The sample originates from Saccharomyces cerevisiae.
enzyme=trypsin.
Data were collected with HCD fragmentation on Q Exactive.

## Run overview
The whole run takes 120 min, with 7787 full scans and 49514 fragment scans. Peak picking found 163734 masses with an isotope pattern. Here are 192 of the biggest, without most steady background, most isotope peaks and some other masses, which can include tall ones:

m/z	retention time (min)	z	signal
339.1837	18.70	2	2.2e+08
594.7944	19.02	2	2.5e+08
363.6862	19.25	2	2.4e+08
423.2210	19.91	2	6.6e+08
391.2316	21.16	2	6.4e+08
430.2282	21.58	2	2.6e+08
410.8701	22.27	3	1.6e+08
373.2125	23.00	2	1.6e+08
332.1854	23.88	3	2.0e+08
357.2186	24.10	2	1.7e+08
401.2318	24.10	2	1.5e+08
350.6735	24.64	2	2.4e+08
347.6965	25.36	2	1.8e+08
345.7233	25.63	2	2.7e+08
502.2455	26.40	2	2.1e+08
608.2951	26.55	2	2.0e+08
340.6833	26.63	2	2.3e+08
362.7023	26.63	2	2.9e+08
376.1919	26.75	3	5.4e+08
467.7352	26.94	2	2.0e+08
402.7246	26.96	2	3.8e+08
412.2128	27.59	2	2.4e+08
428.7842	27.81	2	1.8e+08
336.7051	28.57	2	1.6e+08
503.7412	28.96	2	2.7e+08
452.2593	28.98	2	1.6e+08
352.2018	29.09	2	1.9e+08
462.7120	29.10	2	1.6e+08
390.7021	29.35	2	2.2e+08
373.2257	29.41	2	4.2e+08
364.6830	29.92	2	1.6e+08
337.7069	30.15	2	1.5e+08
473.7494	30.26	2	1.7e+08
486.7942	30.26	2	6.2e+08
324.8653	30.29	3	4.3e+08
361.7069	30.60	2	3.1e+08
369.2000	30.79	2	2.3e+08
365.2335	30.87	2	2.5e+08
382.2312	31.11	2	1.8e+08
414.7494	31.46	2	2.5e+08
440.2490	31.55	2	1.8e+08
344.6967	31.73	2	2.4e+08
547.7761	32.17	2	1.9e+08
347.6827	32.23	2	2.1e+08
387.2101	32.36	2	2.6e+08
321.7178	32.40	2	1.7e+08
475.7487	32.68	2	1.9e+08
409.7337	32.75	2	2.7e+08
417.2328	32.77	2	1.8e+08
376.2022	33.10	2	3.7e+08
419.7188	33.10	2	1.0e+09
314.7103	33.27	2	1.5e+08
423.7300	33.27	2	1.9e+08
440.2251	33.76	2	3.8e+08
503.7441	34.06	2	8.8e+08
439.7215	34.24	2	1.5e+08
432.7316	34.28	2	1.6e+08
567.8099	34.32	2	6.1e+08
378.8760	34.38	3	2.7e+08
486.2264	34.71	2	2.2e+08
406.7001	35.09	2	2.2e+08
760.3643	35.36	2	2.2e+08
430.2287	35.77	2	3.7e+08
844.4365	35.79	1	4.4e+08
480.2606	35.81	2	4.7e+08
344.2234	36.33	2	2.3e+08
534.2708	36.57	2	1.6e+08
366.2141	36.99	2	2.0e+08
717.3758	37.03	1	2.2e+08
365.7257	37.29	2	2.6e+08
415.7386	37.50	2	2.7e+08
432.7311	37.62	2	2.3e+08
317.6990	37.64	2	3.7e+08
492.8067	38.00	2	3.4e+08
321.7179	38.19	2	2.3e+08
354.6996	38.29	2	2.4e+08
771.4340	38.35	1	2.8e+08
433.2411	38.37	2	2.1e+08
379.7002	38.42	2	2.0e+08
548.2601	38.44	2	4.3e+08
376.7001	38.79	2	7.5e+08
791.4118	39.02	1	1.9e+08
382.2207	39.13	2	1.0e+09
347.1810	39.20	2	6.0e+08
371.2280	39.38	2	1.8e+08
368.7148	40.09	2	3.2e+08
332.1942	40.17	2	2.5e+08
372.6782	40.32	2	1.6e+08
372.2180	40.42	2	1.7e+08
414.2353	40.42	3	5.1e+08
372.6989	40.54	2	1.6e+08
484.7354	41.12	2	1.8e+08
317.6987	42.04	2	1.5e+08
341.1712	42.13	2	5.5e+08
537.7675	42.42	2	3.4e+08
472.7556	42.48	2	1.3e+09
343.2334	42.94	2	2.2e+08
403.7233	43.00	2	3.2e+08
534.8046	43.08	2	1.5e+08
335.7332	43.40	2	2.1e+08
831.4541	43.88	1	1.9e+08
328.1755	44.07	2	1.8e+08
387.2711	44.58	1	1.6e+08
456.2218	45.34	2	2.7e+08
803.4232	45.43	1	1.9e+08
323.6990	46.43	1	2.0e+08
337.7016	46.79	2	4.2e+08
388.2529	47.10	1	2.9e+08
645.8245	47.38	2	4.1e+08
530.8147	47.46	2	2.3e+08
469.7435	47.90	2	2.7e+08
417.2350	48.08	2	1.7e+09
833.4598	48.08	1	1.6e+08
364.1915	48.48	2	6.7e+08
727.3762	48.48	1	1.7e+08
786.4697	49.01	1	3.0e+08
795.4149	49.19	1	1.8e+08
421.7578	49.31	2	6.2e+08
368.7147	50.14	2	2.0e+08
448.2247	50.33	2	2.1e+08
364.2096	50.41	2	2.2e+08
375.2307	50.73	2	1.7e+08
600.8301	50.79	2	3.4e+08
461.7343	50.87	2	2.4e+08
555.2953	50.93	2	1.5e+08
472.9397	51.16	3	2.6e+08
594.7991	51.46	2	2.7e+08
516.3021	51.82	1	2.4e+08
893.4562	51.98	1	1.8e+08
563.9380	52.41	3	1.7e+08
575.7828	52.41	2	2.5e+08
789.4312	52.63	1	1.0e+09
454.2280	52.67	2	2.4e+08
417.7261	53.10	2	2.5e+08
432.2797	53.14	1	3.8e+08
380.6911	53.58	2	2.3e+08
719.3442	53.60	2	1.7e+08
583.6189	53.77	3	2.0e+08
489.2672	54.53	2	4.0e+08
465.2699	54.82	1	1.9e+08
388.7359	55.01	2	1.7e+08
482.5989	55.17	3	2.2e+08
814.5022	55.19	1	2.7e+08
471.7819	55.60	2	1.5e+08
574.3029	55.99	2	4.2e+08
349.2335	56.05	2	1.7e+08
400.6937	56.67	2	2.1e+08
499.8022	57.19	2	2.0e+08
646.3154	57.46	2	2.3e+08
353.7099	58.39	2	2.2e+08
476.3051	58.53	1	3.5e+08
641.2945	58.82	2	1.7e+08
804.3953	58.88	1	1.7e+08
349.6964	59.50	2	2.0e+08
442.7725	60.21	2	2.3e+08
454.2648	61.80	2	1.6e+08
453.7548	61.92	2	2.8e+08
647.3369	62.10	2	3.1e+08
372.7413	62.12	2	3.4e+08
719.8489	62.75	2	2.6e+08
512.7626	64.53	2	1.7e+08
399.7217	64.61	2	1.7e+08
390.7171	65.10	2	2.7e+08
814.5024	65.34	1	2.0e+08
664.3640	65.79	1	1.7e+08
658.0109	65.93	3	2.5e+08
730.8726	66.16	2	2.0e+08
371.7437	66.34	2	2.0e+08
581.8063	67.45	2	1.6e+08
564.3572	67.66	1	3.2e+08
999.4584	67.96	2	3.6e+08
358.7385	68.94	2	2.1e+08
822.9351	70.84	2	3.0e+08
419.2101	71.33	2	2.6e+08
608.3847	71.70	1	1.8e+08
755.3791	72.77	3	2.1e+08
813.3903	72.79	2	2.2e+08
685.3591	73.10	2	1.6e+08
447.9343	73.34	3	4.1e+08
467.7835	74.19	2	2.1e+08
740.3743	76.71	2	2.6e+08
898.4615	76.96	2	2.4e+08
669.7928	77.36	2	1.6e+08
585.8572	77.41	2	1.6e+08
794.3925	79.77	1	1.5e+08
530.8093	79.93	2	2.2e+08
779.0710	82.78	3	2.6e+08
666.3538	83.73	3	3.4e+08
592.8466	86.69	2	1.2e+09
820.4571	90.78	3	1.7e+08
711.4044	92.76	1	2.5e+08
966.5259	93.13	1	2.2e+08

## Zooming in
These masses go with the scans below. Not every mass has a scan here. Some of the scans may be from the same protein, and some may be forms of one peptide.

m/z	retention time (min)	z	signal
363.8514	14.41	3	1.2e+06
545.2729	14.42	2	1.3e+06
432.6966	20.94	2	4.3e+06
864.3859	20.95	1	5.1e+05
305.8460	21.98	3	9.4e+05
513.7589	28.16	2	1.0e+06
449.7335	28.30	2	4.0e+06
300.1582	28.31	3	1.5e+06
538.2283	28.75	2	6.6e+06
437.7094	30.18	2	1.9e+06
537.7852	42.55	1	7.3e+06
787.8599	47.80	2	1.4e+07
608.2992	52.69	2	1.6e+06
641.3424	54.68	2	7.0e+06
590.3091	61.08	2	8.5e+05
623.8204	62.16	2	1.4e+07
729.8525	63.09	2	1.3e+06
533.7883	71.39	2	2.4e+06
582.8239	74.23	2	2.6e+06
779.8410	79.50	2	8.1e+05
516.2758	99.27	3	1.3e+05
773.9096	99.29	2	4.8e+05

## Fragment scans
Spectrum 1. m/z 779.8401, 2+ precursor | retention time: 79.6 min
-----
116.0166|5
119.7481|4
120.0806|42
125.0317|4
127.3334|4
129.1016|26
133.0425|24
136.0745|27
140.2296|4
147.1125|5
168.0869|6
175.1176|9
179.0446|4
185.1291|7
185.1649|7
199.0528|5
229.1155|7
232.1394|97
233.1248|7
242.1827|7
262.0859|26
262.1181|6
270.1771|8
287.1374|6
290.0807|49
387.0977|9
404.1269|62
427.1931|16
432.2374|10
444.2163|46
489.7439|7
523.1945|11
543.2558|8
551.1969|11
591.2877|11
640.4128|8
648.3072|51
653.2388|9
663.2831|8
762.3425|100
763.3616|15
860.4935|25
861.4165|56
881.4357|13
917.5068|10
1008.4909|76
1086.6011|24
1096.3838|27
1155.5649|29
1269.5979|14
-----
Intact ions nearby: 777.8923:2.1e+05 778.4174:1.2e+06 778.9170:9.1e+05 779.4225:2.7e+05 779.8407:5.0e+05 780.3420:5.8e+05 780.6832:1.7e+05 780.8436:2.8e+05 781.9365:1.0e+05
Annotation: 175.1176 y(1); 232.1394 y(2); 444.2163 y(4); 591.2877 y(5); 648.3072 y(6); 762.3425 y(7); 861.4165 y(8); 1008.4909 y(9); 1155.5649 y(10); 1269.5979 y(11); 290.0807 b(2); 404.1269 b(3); 551.1969 b(4); 427.1931 y(4)-NH3; 387.0977 b(3)-NH3; 133.0425 a(1); 262.0859 a(2); 523.1945 a(4); 262.1181 int. NF; 120.0806 immonium F
Proposed peptide: C(+57.02)ENFFVNGFPDGR
Confidence in the match: 0.99
Other contenders: -
Protein: U3 small nucleolar RNA-associated protein 9 (UTP9, P38882)

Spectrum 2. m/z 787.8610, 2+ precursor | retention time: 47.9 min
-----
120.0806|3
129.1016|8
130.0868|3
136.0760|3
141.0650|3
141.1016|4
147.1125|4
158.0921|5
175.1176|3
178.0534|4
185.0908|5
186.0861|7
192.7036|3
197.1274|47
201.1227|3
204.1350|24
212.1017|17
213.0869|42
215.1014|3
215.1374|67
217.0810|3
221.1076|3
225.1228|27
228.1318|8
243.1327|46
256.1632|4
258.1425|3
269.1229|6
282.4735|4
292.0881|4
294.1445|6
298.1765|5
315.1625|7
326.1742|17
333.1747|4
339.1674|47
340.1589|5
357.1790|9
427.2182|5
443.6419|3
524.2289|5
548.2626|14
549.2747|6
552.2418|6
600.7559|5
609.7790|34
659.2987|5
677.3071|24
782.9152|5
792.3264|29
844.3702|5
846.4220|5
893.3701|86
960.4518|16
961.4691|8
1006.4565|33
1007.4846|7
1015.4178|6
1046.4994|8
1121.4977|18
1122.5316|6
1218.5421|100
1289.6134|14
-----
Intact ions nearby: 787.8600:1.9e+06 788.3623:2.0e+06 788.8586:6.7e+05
Annotation: 147.1125 y(1); 204.1350 y(2); 333.1747 y(3); 548.2626 y(5); 677.3071 y(6); 792.3264 y(7); 893.3701 y(8); 1006.4565 y(9); 1121.4977 y(10); 1218.5421 y(11); 609.7790 y(11)²⁺; 243.1327 b(2); 357.1790 b(3); 129.1016 y(1)-H2O; 130.0868 y(1)-NH3; 315.1625 y(3)-H2O; 659.2987 y(6)-H2O; 552.2418 y(10)-H2O²⁺; 225.1228 b(2)-H2O; 339.1674 b(3)-H2O; 215.1374 a(2); 185.0908 int. PD-CO; 212.1017 int. NP; 213.0869 int. PD; 217.0810 int. TD; 228.1318 int. LN; 427.2182 int. PDIT
Proposed peptide: ELNPDITDETNEGK
Confidence in the match: 0.99
Other contenders: -
Protein: Eukaryotic initiation factor 4F subunit p150 (TIF4631, P39935)

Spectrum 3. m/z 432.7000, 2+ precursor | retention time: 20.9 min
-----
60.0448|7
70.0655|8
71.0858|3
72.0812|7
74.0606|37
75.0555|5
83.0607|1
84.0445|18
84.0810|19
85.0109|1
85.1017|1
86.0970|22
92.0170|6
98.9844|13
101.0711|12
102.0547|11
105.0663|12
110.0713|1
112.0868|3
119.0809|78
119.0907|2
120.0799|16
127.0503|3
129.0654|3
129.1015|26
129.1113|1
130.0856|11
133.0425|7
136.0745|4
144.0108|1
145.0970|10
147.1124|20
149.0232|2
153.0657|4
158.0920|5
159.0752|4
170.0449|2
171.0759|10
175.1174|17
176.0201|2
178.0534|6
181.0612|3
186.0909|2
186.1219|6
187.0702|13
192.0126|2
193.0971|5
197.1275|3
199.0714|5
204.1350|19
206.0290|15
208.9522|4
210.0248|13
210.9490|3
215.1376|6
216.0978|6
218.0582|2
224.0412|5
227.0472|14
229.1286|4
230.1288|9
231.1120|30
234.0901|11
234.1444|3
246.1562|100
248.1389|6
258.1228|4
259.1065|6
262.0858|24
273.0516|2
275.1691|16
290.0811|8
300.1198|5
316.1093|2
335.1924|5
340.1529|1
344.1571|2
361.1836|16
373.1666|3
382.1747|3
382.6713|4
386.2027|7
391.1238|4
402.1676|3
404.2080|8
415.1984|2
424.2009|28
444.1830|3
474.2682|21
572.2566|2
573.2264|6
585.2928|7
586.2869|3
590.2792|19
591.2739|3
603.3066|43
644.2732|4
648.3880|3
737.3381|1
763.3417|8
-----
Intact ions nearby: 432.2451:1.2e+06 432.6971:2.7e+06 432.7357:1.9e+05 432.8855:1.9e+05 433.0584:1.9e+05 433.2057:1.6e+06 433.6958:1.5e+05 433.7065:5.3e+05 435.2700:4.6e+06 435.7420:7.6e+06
Annotation: 175.1174 y(1); 246.1562 y(2); 361.1836 y(3); 474.2682 y(4); 603.3066 y(5); 763.3417 y(6); 382.1747 y(6)²⁺; 262.0858 b(2); 391.1238 b(3); 158.0920 y(1)-NH3; 229.1286 y(2)-NH3; 344.1571 y(3)-NH3; 585.2928 y(5)-H2O; 586.2869 y(5)-NH3; 373.1666 y(6)-H2O²⁺; 74.0606 a(1); 234.0901 a(2); 84.0445 immonium E-H2O; 86.0970 immonium L/I; 102.0547 immonium E; 112.0868 immonium R-NH3; 133.0425 immonium C(cam)
Proposed peptide: TC(+57.02)EIDAR
Confidence in the match: 0.90
Other contenders: -
Protein: Mitochondrial intermembrane space cysteine motif-containing protein MIX17 (MIX17, Q03667)

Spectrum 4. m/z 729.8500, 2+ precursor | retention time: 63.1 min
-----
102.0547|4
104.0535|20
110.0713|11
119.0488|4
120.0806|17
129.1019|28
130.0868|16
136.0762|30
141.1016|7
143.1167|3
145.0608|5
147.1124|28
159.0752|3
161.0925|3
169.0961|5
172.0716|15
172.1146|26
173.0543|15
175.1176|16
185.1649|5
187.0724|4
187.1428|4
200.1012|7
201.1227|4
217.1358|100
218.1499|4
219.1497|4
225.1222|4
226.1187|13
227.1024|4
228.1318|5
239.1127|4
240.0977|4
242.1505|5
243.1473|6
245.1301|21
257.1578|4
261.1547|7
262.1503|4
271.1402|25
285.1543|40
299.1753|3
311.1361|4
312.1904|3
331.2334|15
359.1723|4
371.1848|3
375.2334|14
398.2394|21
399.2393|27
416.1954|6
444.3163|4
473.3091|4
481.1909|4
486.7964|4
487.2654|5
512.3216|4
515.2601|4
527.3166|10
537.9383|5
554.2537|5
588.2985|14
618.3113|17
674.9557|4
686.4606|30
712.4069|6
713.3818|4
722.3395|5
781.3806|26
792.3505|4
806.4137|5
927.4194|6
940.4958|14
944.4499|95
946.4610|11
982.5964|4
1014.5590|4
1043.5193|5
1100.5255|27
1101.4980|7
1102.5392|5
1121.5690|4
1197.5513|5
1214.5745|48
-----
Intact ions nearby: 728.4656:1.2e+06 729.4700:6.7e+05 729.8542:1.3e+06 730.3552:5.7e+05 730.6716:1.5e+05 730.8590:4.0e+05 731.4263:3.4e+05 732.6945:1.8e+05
Annotation: 175.1176 y(1); 262.1503 y(2); 375.2334 y(3); 618.3113 y(5); 781.3806 y(6); 944.4499 y(7); 1043.5193 y(8); 1100.5255 y(9); 1214.5745 y(10); 245.1301 b(2); 359.1723 b(3); 416.1954 b(4); 515.2601 b(5); 1197.5513 b(10); 927.4194 y(7)-NH3; 217.1358 a(2); 487.2654 a(5); 172.0716 int. NG; 201.1227 int. IS; 228.1318 int. IN; 271.1402 int. NGV; 285.1543 int. ING; 102.0547 immonium E; 104.0535 immonium M; 136.0762 immonium Y
Proposed peptide: MINGVYYNEISR
Confidence in the match: 0.90
Other contenders: -
Protein: Ribonucleases P/MRP protein subunit POP6 (POP6, P53218)

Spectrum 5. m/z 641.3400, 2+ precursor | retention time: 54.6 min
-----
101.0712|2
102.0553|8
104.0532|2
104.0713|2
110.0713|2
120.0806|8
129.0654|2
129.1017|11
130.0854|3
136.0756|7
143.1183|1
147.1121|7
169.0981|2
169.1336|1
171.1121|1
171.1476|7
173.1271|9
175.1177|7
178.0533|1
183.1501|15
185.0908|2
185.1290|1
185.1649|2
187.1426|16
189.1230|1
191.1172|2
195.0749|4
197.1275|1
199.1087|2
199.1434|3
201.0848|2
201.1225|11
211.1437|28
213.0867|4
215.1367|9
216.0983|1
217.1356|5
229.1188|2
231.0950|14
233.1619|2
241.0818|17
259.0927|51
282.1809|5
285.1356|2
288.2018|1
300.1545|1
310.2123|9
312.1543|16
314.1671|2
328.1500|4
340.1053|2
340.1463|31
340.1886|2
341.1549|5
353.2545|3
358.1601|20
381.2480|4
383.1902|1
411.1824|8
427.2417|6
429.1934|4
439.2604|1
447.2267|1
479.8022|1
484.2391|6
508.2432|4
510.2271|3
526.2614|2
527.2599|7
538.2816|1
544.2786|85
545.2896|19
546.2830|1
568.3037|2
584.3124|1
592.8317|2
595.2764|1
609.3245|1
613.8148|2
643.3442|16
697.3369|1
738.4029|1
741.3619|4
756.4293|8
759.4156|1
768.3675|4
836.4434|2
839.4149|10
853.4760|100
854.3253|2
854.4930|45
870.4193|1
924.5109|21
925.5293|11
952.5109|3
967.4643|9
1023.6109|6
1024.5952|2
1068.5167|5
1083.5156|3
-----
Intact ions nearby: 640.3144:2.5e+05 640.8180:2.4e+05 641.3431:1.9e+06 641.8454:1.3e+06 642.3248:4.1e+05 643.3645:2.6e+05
Annotation: 175.1177 y(1); 447.2267 y(4); 544.2786 y(5); 643.3442 y(6); 756.4293 y(7); 853.4760 y(8); 427.2417 y(8)²⁺; 924.5109 y(9); 1023.6109 y(10); 259.0927 b(2); 358.1601 b(3); 429.1934 b(4); 738.4029 b(7); 526.2614 y(5)-H2O; 527.2599 y(5)-NH3; 836.4434 y(8)-NH3; 568.3037 y(11)-NH3²⁺; 241.0818 b(2)-H2O; 340.1463 b(3)-H2O; 411.1824 b(4)-H2O; 508.2432 b(5)-H2O; 102.0553 a(1); 231.0950 a(2); 143.1183 int. VA-CO; 169.1336 int. VP-CO; 171.1121 int. VA; 185.0908 int. PS; 197.1275 int. VP; 211.1437 int. PL; 282.1809 int. APL; 300.1545 int. EVA; 310.2123 int. PLV; 381.2480 int. VAPL
Proposed peptide: EEVAPLVPSANR
Confidence in the match: 0.99
Other contenders: -
Protein: Eukaryotic initiation factor 4F subunit p150 (TIF4631, P39935)

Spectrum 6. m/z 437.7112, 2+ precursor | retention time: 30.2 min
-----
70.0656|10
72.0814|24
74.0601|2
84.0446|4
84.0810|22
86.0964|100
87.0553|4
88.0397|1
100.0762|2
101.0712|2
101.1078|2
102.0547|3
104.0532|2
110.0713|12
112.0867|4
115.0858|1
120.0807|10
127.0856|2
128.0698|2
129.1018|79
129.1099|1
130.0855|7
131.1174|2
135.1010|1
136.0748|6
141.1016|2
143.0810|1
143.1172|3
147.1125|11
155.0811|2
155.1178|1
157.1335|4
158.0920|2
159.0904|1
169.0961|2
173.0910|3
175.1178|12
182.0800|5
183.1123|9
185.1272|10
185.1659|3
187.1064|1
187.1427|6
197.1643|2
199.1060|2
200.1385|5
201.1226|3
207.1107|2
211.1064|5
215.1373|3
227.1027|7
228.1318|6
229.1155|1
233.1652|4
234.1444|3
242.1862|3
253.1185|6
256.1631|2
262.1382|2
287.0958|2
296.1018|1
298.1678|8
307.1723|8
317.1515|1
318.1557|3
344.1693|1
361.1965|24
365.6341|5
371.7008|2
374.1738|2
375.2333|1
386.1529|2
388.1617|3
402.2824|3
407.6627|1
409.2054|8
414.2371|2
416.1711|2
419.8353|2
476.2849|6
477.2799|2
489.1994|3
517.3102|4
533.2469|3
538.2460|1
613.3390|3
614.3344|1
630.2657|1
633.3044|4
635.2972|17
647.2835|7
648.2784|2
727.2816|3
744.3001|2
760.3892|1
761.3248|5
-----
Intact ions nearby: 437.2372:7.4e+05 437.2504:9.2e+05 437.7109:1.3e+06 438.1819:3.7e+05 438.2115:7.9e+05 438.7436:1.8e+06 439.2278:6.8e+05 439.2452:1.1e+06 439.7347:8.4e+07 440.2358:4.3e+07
Annotation: 175.1178 y(1); 361.1965 y(2); 533.2469 y(4); 647.2835 y(5); 761.3248 y(6); 228.1318 b(2); 158.0920 y(1)-NH3; 344.1693 y(2)-NH3; 630.2657 y(5)-NH3; 744.3001 y(6)-NH3; 211.1064 b(2)-NH3; 200.1385 a(2); 287.0958 int. NGD; 86.0964 immonium L/I; 87.0553 immonium N; 88.0397 immonium D; 112.0867 immonium R-NH3; 159.0904 immonium W
Proposed peptide: LNNGDWR
Confidence in the match: 0.98
Other contenders: -
Protein: 20S-pre-rRNA D-site endonuclease NOB1 (NOB1, Q08444)

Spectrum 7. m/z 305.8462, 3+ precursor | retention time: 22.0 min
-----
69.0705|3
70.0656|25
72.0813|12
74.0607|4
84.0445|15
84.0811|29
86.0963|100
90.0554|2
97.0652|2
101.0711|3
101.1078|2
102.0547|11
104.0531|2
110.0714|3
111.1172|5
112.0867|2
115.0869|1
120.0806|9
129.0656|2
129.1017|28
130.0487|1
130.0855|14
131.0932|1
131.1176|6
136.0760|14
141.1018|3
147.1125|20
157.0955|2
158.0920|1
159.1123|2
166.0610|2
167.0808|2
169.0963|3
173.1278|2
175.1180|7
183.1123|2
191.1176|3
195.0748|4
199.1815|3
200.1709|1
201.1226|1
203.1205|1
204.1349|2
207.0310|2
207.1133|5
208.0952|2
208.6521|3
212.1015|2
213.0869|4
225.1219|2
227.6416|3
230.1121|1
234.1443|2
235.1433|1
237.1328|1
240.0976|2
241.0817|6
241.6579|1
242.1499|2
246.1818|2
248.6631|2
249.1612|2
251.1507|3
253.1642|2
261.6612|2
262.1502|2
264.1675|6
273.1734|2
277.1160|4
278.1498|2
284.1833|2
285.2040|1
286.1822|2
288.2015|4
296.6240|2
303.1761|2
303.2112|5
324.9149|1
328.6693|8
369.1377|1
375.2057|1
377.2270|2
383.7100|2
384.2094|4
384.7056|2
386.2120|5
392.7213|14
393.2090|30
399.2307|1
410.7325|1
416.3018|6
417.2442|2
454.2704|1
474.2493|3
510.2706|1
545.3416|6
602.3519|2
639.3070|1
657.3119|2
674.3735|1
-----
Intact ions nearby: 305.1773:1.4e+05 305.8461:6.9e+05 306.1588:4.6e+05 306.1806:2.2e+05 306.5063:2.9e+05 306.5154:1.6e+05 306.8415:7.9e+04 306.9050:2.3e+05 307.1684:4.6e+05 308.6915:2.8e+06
Annotation: 147.1125 y(1); 74.0607 y(1)²⁺; 416.3018 y(3); 208.6521 y(3)²⁺; 545.3416 y(4); 273.1734 y(4)²⁺; 328.6693 b(5)²⁺; 129.1017 y(1)-H2O; 130.0855 y(1)-NH3; 264.1675 y(4)-H2O²⁺; 240.0976 b(2)-H2O; 241.0817 b(2)-NH3; 639.3070 b(5)-NH3; 101.0711 a(1); 230.1121 a(2); 84.0445 immonium E-H2O; 84.0811 immonium K-NH3; 86.0963 immonium L/I; 101.1078 immonium K; 102.0547 immonium E; 112.0867 immonium R-NH3
Proposed peptide: QELERLK
Confidence in the match: 0.45
Other contenders: LQEELRK, 0.05; LQEELKR, 0.05; anything else, 0.45
The fragments do not clearly separate these candidates.

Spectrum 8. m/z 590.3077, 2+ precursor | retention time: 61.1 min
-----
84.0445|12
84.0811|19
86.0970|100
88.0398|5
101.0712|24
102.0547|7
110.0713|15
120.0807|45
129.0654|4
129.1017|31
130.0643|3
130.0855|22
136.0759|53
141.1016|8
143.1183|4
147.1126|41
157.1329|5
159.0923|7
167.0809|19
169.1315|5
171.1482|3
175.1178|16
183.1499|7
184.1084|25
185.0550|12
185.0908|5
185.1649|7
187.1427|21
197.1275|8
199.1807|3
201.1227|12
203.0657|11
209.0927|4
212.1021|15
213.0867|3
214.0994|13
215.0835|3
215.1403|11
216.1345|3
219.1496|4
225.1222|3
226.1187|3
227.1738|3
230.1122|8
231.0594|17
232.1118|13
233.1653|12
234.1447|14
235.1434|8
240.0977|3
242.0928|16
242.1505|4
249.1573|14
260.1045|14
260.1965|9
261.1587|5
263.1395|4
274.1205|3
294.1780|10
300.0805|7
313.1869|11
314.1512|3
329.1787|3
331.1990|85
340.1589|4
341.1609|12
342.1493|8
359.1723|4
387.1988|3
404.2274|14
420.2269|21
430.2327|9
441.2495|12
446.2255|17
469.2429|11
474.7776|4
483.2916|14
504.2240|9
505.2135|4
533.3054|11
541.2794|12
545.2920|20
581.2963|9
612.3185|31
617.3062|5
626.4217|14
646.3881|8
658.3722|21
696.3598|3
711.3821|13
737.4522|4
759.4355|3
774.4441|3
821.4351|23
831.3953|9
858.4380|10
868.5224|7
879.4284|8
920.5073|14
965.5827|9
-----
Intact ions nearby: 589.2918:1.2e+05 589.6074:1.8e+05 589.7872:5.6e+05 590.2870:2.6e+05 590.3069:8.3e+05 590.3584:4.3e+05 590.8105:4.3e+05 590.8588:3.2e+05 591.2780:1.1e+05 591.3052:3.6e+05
Annotation: 147.1126 y(1); 234.1447 y(2); 331.1990 y(3); 446.2255 y(4); 545.2920 y(5); 658.3722 y(6); 821.4351 y(7); 920.5073 y(8); 260.1045 b(2); 359.1723 b(3); 129.1017 y(1)-H2O; 130.0855 y(1)-NH3; 216.1345 y(2)-H2O; 313.1869 y(3)-H2O; 242.0928 b(2)-H2O; 341.1609 b(3)-H2O; 342.1493 b(3)-NH3; 504.2240 b(4)-H2O; 505.2135 b(4)-NH3; 617.3062 b(5)-H2O; 831.3953 b(7)-H2O; 101.0712 a(1); 232.1118 a(2); 581.2963 prec-H2O²⁺; 167.0809 int. PS-H2O; 185.0908 int. PS; 213.0867 int. DP; 235.1434 int. VY-CO; 263.1395 int. VY; 84.0445 immonium Q-NH3; 84.0811 immonium K-NH3; 86.0970 immonium L/I; 88.0398 immonium D; 136.0759 immonium Y
Proposed peptide: QMVYIVDPSK
Confidence in the match: 0.99
Other contenders: -
Protein: U3 small nucleolar RNA-associated protein 9 (UTP9, P38882)

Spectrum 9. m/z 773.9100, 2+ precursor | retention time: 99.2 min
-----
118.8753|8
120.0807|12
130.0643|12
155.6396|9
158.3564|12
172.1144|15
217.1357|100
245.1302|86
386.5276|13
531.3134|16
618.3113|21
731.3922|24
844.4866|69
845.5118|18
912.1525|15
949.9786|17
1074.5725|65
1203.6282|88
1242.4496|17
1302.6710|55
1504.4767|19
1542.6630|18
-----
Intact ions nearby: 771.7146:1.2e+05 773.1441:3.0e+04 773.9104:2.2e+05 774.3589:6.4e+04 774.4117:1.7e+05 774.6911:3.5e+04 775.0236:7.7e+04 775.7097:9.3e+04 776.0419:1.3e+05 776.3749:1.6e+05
Annotation: 618.3113 y(5); 731.3922 y(6); 844.4866 y(7); 1074.5725 y(9); 1203.6282 y(10); 1302.6710 y(11); 245.1302 b(2); 217.1357 a(2)
Proposed peptide: MLVETELLNELSR
Confidence in the match: 0.99
Other contenders: -
Protein: SIT4-associating protein SAP155 (SAP155, P43612)

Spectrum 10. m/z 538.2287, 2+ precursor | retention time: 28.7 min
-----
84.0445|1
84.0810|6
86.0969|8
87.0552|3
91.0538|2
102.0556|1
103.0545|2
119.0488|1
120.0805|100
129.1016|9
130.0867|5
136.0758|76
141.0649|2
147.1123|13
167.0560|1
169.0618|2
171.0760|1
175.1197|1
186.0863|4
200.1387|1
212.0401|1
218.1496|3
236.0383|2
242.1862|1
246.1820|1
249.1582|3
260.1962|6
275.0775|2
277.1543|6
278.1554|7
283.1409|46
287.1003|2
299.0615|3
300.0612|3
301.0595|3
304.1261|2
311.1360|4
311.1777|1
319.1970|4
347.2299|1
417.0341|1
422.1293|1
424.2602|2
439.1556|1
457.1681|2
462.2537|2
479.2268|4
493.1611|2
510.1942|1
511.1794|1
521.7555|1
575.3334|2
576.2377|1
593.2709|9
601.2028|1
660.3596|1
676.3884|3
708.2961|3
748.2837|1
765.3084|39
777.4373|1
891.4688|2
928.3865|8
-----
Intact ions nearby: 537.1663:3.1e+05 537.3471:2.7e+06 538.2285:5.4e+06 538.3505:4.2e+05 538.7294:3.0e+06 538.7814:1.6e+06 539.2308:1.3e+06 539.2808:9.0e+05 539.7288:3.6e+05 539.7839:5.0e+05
Annotation: 147.1123 y(1); 218.1496 y(2); 319.1970 y(3); 479.2268 y(4); 593.2709 y(5); 708.2961 y(6); 928.3865 y(8); 311.1360 b(2); 129.1016 y(1)-H2O; 130.0867 y(1)-NH3; 200.1387 y(2)-H2O; 576.2377 y(5)-NH3; 748.2837 y(7)-NH3; 283.1409 a(2); 275.0775 int. NC(+57.02); 287.1003 int. GDN; 84.0810 immonium K-NH3; 87.0552 immonium N; 120.0805 immonium F; 136.0758 immonium Y
Proposed peptide: FYGDNC(+57.02)TAK
Confidence in the match: 0.99
Other contenders: -
Protein: LAS seventeen-binding protein 3 (LSB3, P43603)
Likely co-fragmented peptide: ANNTTIDTVK/2 at m/z 538.78, with 186.0863 b(2); 246.1820 y(2); 347.2299 y(3); 462.2537 y(4); 676.3884 y(6); 777.4373 y(7)

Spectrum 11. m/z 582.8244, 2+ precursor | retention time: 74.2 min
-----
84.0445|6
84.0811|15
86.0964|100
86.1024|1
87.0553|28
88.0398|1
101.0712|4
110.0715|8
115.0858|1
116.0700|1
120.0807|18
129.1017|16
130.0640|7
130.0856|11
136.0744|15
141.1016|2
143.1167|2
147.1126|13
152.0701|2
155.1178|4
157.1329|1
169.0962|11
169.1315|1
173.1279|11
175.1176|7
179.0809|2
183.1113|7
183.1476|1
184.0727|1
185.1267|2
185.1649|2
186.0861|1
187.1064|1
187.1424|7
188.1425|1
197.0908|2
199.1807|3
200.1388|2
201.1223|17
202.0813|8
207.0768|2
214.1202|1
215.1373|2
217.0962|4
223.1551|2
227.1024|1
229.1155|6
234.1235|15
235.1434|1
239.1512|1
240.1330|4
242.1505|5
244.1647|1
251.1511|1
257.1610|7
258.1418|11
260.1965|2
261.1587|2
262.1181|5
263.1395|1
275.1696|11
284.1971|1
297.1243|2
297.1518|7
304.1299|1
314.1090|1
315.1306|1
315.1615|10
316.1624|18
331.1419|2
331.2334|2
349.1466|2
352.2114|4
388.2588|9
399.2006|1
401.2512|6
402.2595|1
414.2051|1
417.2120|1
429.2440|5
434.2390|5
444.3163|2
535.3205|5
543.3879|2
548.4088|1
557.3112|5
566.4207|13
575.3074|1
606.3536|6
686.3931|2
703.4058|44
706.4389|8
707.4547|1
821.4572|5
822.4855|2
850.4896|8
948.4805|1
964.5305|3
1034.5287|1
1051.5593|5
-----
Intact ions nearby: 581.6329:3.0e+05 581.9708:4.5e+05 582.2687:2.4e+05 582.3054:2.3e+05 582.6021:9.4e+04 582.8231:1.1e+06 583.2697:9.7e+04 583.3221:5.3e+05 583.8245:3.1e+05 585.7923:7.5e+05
Annotation: 147.1126 y(1); 275.1696 y(2); 388.2588 y(3); 535.3205 y(4); 606.3536 y(5); 703.4058 y(6); 352.2114 y(6)²⁺; 850.4896 y(7); 964.5305 y(8); 1051.5593 y(9); 201.1223 b(2); 315.1615 b(3); 129.1017 y(1)-H2O; 130.0856 y(1)-NH3; 257.1610 y(2)-H2O; 258.1418 y(2)-NH3; 686.3931 y(6)-NH3; 1034.5287 y(9)-NH3; 183.1113 b(2)-H2O; 297.1518 b(3)-H2O; 173.1279 a(2); 141.1016 int. PA-CO; 169.0962 int. PA; 184.0727 int. SN-H2O; 202.0813 int. SN; 234.1235 int. NF-CO; 242.1505 int. IQ; 261.1587 int. FI; 262.1181 int. NF; 316.1624 int. FPA; 331.1419 int. SNF-H2O; 349.1466 int. SNF; 84.0445 immonium Q-NH3; 84.0811 immonium K-NH3; 86.0964 immonium L/I; 87.0553 immonium N; 101.0712 immonium Q; 120.0807 immonium F
Proposed peptide: LSNFPAFIQK
Confidence in the match: 0.99
Other contenders: -
Protein: Protein CMS1 (CMS1, Q07897)

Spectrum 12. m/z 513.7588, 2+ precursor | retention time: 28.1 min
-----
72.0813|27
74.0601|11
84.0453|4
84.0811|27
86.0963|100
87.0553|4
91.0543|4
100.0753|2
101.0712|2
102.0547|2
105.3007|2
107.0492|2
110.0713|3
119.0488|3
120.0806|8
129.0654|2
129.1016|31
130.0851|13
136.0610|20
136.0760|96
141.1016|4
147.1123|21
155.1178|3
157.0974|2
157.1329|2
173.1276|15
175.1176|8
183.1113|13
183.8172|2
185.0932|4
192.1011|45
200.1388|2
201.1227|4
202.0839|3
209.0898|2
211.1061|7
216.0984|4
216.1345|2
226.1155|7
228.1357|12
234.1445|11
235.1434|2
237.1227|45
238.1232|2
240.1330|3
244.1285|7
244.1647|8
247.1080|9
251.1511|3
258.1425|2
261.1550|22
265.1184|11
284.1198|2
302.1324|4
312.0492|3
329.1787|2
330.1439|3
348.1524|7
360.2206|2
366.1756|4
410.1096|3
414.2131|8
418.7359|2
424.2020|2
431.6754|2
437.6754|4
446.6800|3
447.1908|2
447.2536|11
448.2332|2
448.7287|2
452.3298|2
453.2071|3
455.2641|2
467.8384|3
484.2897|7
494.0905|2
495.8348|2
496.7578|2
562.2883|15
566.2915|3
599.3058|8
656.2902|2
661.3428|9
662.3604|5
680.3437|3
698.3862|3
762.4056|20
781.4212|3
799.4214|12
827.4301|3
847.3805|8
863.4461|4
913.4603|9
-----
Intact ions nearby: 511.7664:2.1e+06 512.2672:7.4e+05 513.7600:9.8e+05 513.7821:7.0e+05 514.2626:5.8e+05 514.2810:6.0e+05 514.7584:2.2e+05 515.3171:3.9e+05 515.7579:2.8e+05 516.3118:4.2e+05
Annotation: 147.1123 y(1); 261.1550 y(2); 360.2206 y(3); 447.2536 y(4); 562.2883 y(5); 661.3428 y(6); 762.4056 y(7); 863.4461 y(8); 265.1184 b(2); 129.1016 y(1)-H2O; 130.0851 y(1)-NH3; 244.1285 y(2)-NH3; 247.1080 b(2)-H2O; 348.1524 b(3)-H2O; 237.1227 a(2); 302.1324 int. VDS; 72.0813 immonium V; 74.0601 immonium T; 84.0811 immonium K-NH3; 87.0553 immonium N; 136.0760 immonium Y
Proposed peptide: YTTVDSVNK
Confidence in the match: 0.99
Other contenders: -
Protein: tRNA (32-2'-O)-methyltransferase regulator TRM732 (TRM732, Q03496)

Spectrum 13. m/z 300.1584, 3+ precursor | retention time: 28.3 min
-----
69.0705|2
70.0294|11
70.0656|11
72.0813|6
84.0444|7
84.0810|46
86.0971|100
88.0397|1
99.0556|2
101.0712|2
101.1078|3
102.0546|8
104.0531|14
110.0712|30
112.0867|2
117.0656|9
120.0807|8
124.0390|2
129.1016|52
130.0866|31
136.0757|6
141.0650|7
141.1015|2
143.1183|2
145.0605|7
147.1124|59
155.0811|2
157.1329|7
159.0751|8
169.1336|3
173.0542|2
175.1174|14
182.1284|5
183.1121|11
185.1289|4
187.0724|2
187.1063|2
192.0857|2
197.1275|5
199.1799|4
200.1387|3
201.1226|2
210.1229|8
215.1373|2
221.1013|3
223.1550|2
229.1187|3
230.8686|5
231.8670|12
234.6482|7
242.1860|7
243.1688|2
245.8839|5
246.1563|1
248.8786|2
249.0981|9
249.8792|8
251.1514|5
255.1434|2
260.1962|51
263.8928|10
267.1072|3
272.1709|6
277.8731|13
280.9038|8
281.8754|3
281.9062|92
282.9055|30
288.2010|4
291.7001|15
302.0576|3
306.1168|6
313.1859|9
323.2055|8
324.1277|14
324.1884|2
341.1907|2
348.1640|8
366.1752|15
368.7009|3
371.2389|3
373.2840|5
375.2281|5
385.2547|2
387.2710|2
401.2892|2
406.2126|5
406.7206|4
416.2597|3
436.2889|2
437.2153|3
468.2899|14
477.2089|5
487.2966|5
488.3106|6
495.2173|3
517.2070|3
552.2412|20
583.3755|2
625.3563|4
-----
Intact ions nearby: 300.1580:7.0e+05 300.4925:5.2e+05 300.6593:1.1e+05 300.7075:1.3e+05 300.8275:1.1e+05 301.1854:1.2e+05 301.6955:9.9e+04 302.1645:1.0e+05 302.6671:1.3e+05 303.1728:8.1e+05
Annotation: 147.1124 y(1); 260.1962 y(2); 375.2281 y(3); 488.3106 y(4); 625.3563 y(5); 313.1859 y(5)²⁺; 406.2126 y(7)²⁺; 145.0605 b(2); 129.1016 y(1)-H2O; 130.0866 y(1)-NH3; 242.1860 y(2)-H2O; 243.1688 y(2)-NH3; 368.7009 y(6)-H2O²⁺; 117.0656 a(2); 306.1168 int. GEH-H2O; 324.1277 int. GEH; 366.1752 int. HLD; 437.2153 int. GEHL; 495.2173 int. EHLD; 84.0444 immonium E-H2O; 84.0810 immonium K-NH3; 86.0971 immonium L/I; 88.0397 immonium D; 101.1078 immonium K; 102.0546 immonium E; 110.0712 immonium H
Proposed peptide: SGEHLDLK
Confidence in the match: 0.99
Other contenders: -
Protein: Eukaryotic initiation factor 4F subunit p150 (TIF4631, P39935)

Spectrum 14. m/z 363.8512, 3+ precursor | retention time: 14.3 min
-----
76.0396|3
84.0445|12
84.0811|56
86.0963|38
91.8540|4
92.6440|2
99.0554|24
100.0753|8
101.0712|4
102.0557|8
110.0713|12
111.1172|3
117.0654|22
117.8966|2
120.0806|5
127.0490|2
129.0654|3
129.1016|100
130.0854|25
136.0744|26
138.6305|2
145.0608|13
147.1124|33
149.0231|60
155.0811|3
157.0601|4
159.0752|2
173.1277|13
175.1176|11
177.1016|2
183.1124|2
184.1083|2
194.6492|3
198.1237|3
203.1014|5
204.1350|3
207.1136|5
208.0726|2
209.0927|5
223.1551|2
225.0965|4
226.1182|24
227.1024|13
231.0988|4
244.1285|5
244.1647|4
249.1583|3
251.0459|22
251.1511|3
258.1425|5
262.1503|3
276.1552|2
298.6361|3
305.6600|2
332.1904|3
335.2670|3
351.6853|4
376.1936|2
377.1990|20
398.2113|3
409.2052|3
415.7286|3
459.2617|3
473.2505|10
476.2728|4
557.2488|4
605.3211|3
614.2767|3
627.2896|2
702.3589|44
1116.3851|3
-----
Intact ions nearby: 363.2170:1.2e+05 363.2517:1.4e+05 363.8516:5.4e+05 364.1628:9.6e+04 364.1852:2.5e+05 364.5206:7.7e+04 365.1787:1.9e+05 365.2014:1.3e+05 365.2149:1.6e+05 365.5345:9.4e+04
Annotation: 147.1124 y(1); 276.1552 y(2); 377.1990 y(3); 476.2728 y(4); 605.3211 y(5); 702.3589 y(6); 351.6853 y(6)²⁺; 415.7286 y(7)²⁺; 473.2505 y(8)²⁺; 145.0608 b(2); 614.2767 b(6); 129.1016 y(1)-H2O; 130.0854 y(1)-NH3; 258.1425 y(2)-H2O; 127.0490 b(2)-H2O; 298.6361 b(6)-H2O²⁺; 117.0654 a(2); 84.0445 immonium E-H2O; 84.0811 immonium K-NH3; 102.0557 immonium E
Proposed peptide: GSDKPEVTEK
Confidence in the match: 0.99
Other contenders: -
Protein: Eukaryotic initiation factor 4F subunit p150 (TIF4631, P39935)

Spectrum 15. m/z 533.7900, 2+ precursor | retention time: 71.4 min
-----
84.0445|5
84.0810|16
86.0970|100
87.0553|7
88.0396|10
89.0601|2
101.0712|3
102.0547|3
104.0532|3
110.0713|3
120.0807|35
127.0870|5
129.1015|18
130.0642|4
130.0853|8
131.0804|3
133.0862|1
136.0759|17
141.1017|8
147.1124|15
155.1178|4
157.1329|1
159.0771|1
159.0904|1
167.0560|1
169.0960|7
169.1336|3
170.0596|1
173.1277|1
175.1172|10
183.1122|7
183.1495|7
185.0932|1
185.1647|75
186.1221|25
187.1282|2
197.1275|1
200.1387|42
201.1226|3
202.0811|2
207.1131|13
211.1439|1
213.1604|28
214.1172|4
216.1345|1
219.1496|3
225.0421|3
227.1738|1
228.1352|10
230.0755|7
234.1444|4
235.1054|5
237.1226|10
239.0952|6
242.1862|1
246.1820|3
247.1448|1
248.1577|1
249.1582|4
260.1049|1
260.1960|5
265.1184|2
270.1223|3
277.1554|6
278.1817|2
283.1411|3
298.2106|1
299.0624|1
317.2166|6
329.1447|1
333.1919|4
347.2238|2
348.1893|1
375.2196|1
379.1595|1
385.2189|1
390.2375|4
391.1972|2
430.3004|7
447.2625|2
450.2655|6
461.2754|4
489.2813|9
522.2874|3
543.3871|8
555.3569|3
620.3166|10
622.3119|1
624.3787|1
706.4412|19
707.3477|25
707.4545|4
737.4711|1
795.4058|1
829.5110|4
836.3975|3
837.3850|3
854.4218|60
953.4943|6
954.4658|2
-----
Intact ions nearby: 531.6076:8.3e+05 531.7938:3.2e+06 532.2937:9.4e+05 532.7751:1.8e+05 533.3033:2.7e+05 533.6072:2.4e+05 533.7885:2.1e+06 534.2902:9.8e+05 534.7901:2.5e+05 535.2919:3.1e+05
Annotation: 175.1172 y(1); 489.2813 y(4); 620.3166 y(5); 707.3477 y(6); 854.4218 y(7); 953.4943 y(8); 213.1604 b(2); 447.2625 b(4); 385.2189 y(3)-NH3; 836.3975 y(7)-H2O; 837.3850 y(7)-NH3; 185.1647 a(2); 200.1387 int. NI-CO; 202.0811 int. SN; 219.1496 int. VF-CO; 228.1352 int. NI; 247.1448 int. VF; 86.0970 immonium L/I; 87.0553 immonium N; 104.0532 immonium M; 120.0807 immonium F
Proposed peptide: IVFSMSNIR
Confidence in the match: 0.99
Other contenders: -
Protein: Protein CMS1 (CMS1, Q07897)

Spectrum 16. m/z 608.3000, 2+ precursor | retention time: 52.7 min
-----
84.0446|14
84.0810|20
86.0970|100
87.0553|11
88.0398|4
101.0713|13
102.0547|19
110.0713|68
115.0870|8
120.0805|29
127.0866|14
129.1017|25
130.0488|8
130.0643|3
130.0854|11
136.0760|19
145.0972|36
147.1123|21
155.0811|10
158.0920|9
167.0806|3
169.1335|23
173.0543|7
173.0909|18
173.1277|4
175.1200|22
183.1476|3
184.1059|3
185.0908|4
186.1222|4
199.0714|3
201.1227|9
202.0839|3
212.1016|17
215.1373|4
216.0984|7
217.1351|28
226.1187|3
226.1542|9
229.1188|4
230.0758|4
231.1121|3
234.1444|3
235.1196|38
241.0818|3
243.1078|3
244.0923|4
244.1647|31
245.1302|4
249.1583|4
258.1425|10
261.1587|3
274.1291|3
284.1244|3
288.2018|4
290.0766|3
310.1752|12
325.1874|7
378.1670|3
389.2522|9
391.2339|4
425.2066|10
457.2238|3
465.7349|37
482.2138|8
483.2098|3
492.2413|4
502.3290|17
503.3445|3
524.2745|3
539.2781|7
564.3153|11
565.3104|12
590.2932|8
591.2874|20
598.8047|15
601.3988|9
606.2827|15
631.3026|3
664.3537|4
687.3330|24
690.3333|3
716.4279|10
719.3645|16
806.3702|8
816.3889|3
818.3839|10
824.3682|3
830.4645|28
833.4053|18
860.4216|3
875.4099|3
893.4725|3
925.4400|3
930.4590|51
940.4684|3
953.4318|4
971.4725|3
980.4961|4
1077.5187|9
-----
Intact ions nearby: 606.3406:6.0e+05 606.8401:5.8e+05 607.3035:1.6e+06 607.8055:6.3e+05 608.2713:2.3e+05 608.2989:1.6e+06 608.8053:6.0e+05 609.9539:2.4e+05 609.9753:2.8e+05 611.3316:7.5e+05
Annotation: 175.1200 y(1); 492.2413 y(4); 606.2827 y(5); 719.3645 y(6); 833.4053 y(7); 930.4590 y(8); 465.7349 y(8)²⁺; 173.0543 b(2); 158.0920 y(1)-NH3; 816.3889 y(7)-NH3; 457.2238 y(8)-NH3²⁺; 88.0398 a(1); 258.1425 a(3); 325.1874 int. LPN; 84.0446 immonium E-H2O; 86.0970 immonium L/I; 87.0553 immonium N; 102.0547 immonium E
Proposed peptide: DGLPNLNESTR
Confidence in the match: 0.99
Other contenders: -
Protein: tRNA (32-2'-O)-methyltransferase regulator TRM732 (TRM732, Q03496)

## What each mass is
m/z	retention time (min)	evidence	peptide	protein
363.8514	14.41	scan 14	GSDKPEVTEK	TIF4631
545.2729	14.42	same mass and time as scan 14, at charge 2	GSDKPEVTEK	TIF4631
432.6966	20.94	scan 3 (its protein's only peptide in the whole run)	TC(+57.02)EIDAR	MIX17 (rests on one peptide)
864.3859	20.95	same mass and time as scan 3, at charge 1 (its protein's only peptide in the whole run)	TC(+57.02)EIDAR	MIX17 (rests on one peptide)
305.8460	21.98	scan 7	QELERLK (only a guess)	-
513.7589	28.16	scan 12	YTTVDSVNK	TRM732
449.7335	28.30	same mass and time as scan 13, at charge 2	SGEHLDLK	TIF4631
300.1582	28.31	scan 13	SGEHLDLK	TIF4631
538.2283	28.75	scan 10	FYGDNC(+57.02)TAK	LSB3
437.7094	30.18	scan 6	LNNGDWR	NOB1
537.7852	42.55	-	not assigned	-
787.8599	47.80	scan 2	ELNPDITDETNEGK	TIF4631
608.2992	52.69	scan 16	DGLPNLNESTR	TRM732
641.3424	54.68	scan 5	EEVAPLVPSANR	TIF4631
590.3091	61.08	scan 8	QMVYIVDPSK	UTP9
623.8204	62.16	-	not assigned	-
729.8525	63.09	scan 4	MINGVYYNEISR	POP6
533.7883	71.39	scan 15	IVFSMSNIR	CMS1
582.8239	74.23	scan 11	LSNFPAFIQK	CMS1
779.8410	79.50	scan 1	C(+57.02)ENFFVNGFPDGR	UTP9
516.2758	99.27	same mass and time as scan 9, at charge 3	MLVETELLNELSR	SAP155
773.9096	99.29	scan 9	MLVETELLNELSR	SAP155

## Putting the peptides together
- Scans 1 and 8: 2 peptides of U3 small nucleolar RNA-associated protein 9 (UTP9, P38882). These scans cover residues 98-110 and 194-203 of its 575 residues.
- Scans 2, 5, 13 and 14: 4 peptides of Eukaryotic initiation factor 4F subunit p150 (TIF4631, P39935). These scans cover residues 140-147, 250-259, 567-578 and 676-689 of its 952 residues.
- Scans 11 and 15: 2 peptides of Protein CMS1 (CMS1, Q07897). These scans cover residues 148-157 and 165-173 of its 291 residues.
- Scans 12 and 16: 2 peptides of tRNA (32-2'-O)-methyltransferase regulator TRM732 (TRM732, Q03496). These scans cover residues 54-64 and 310-318 of its 1420 residues.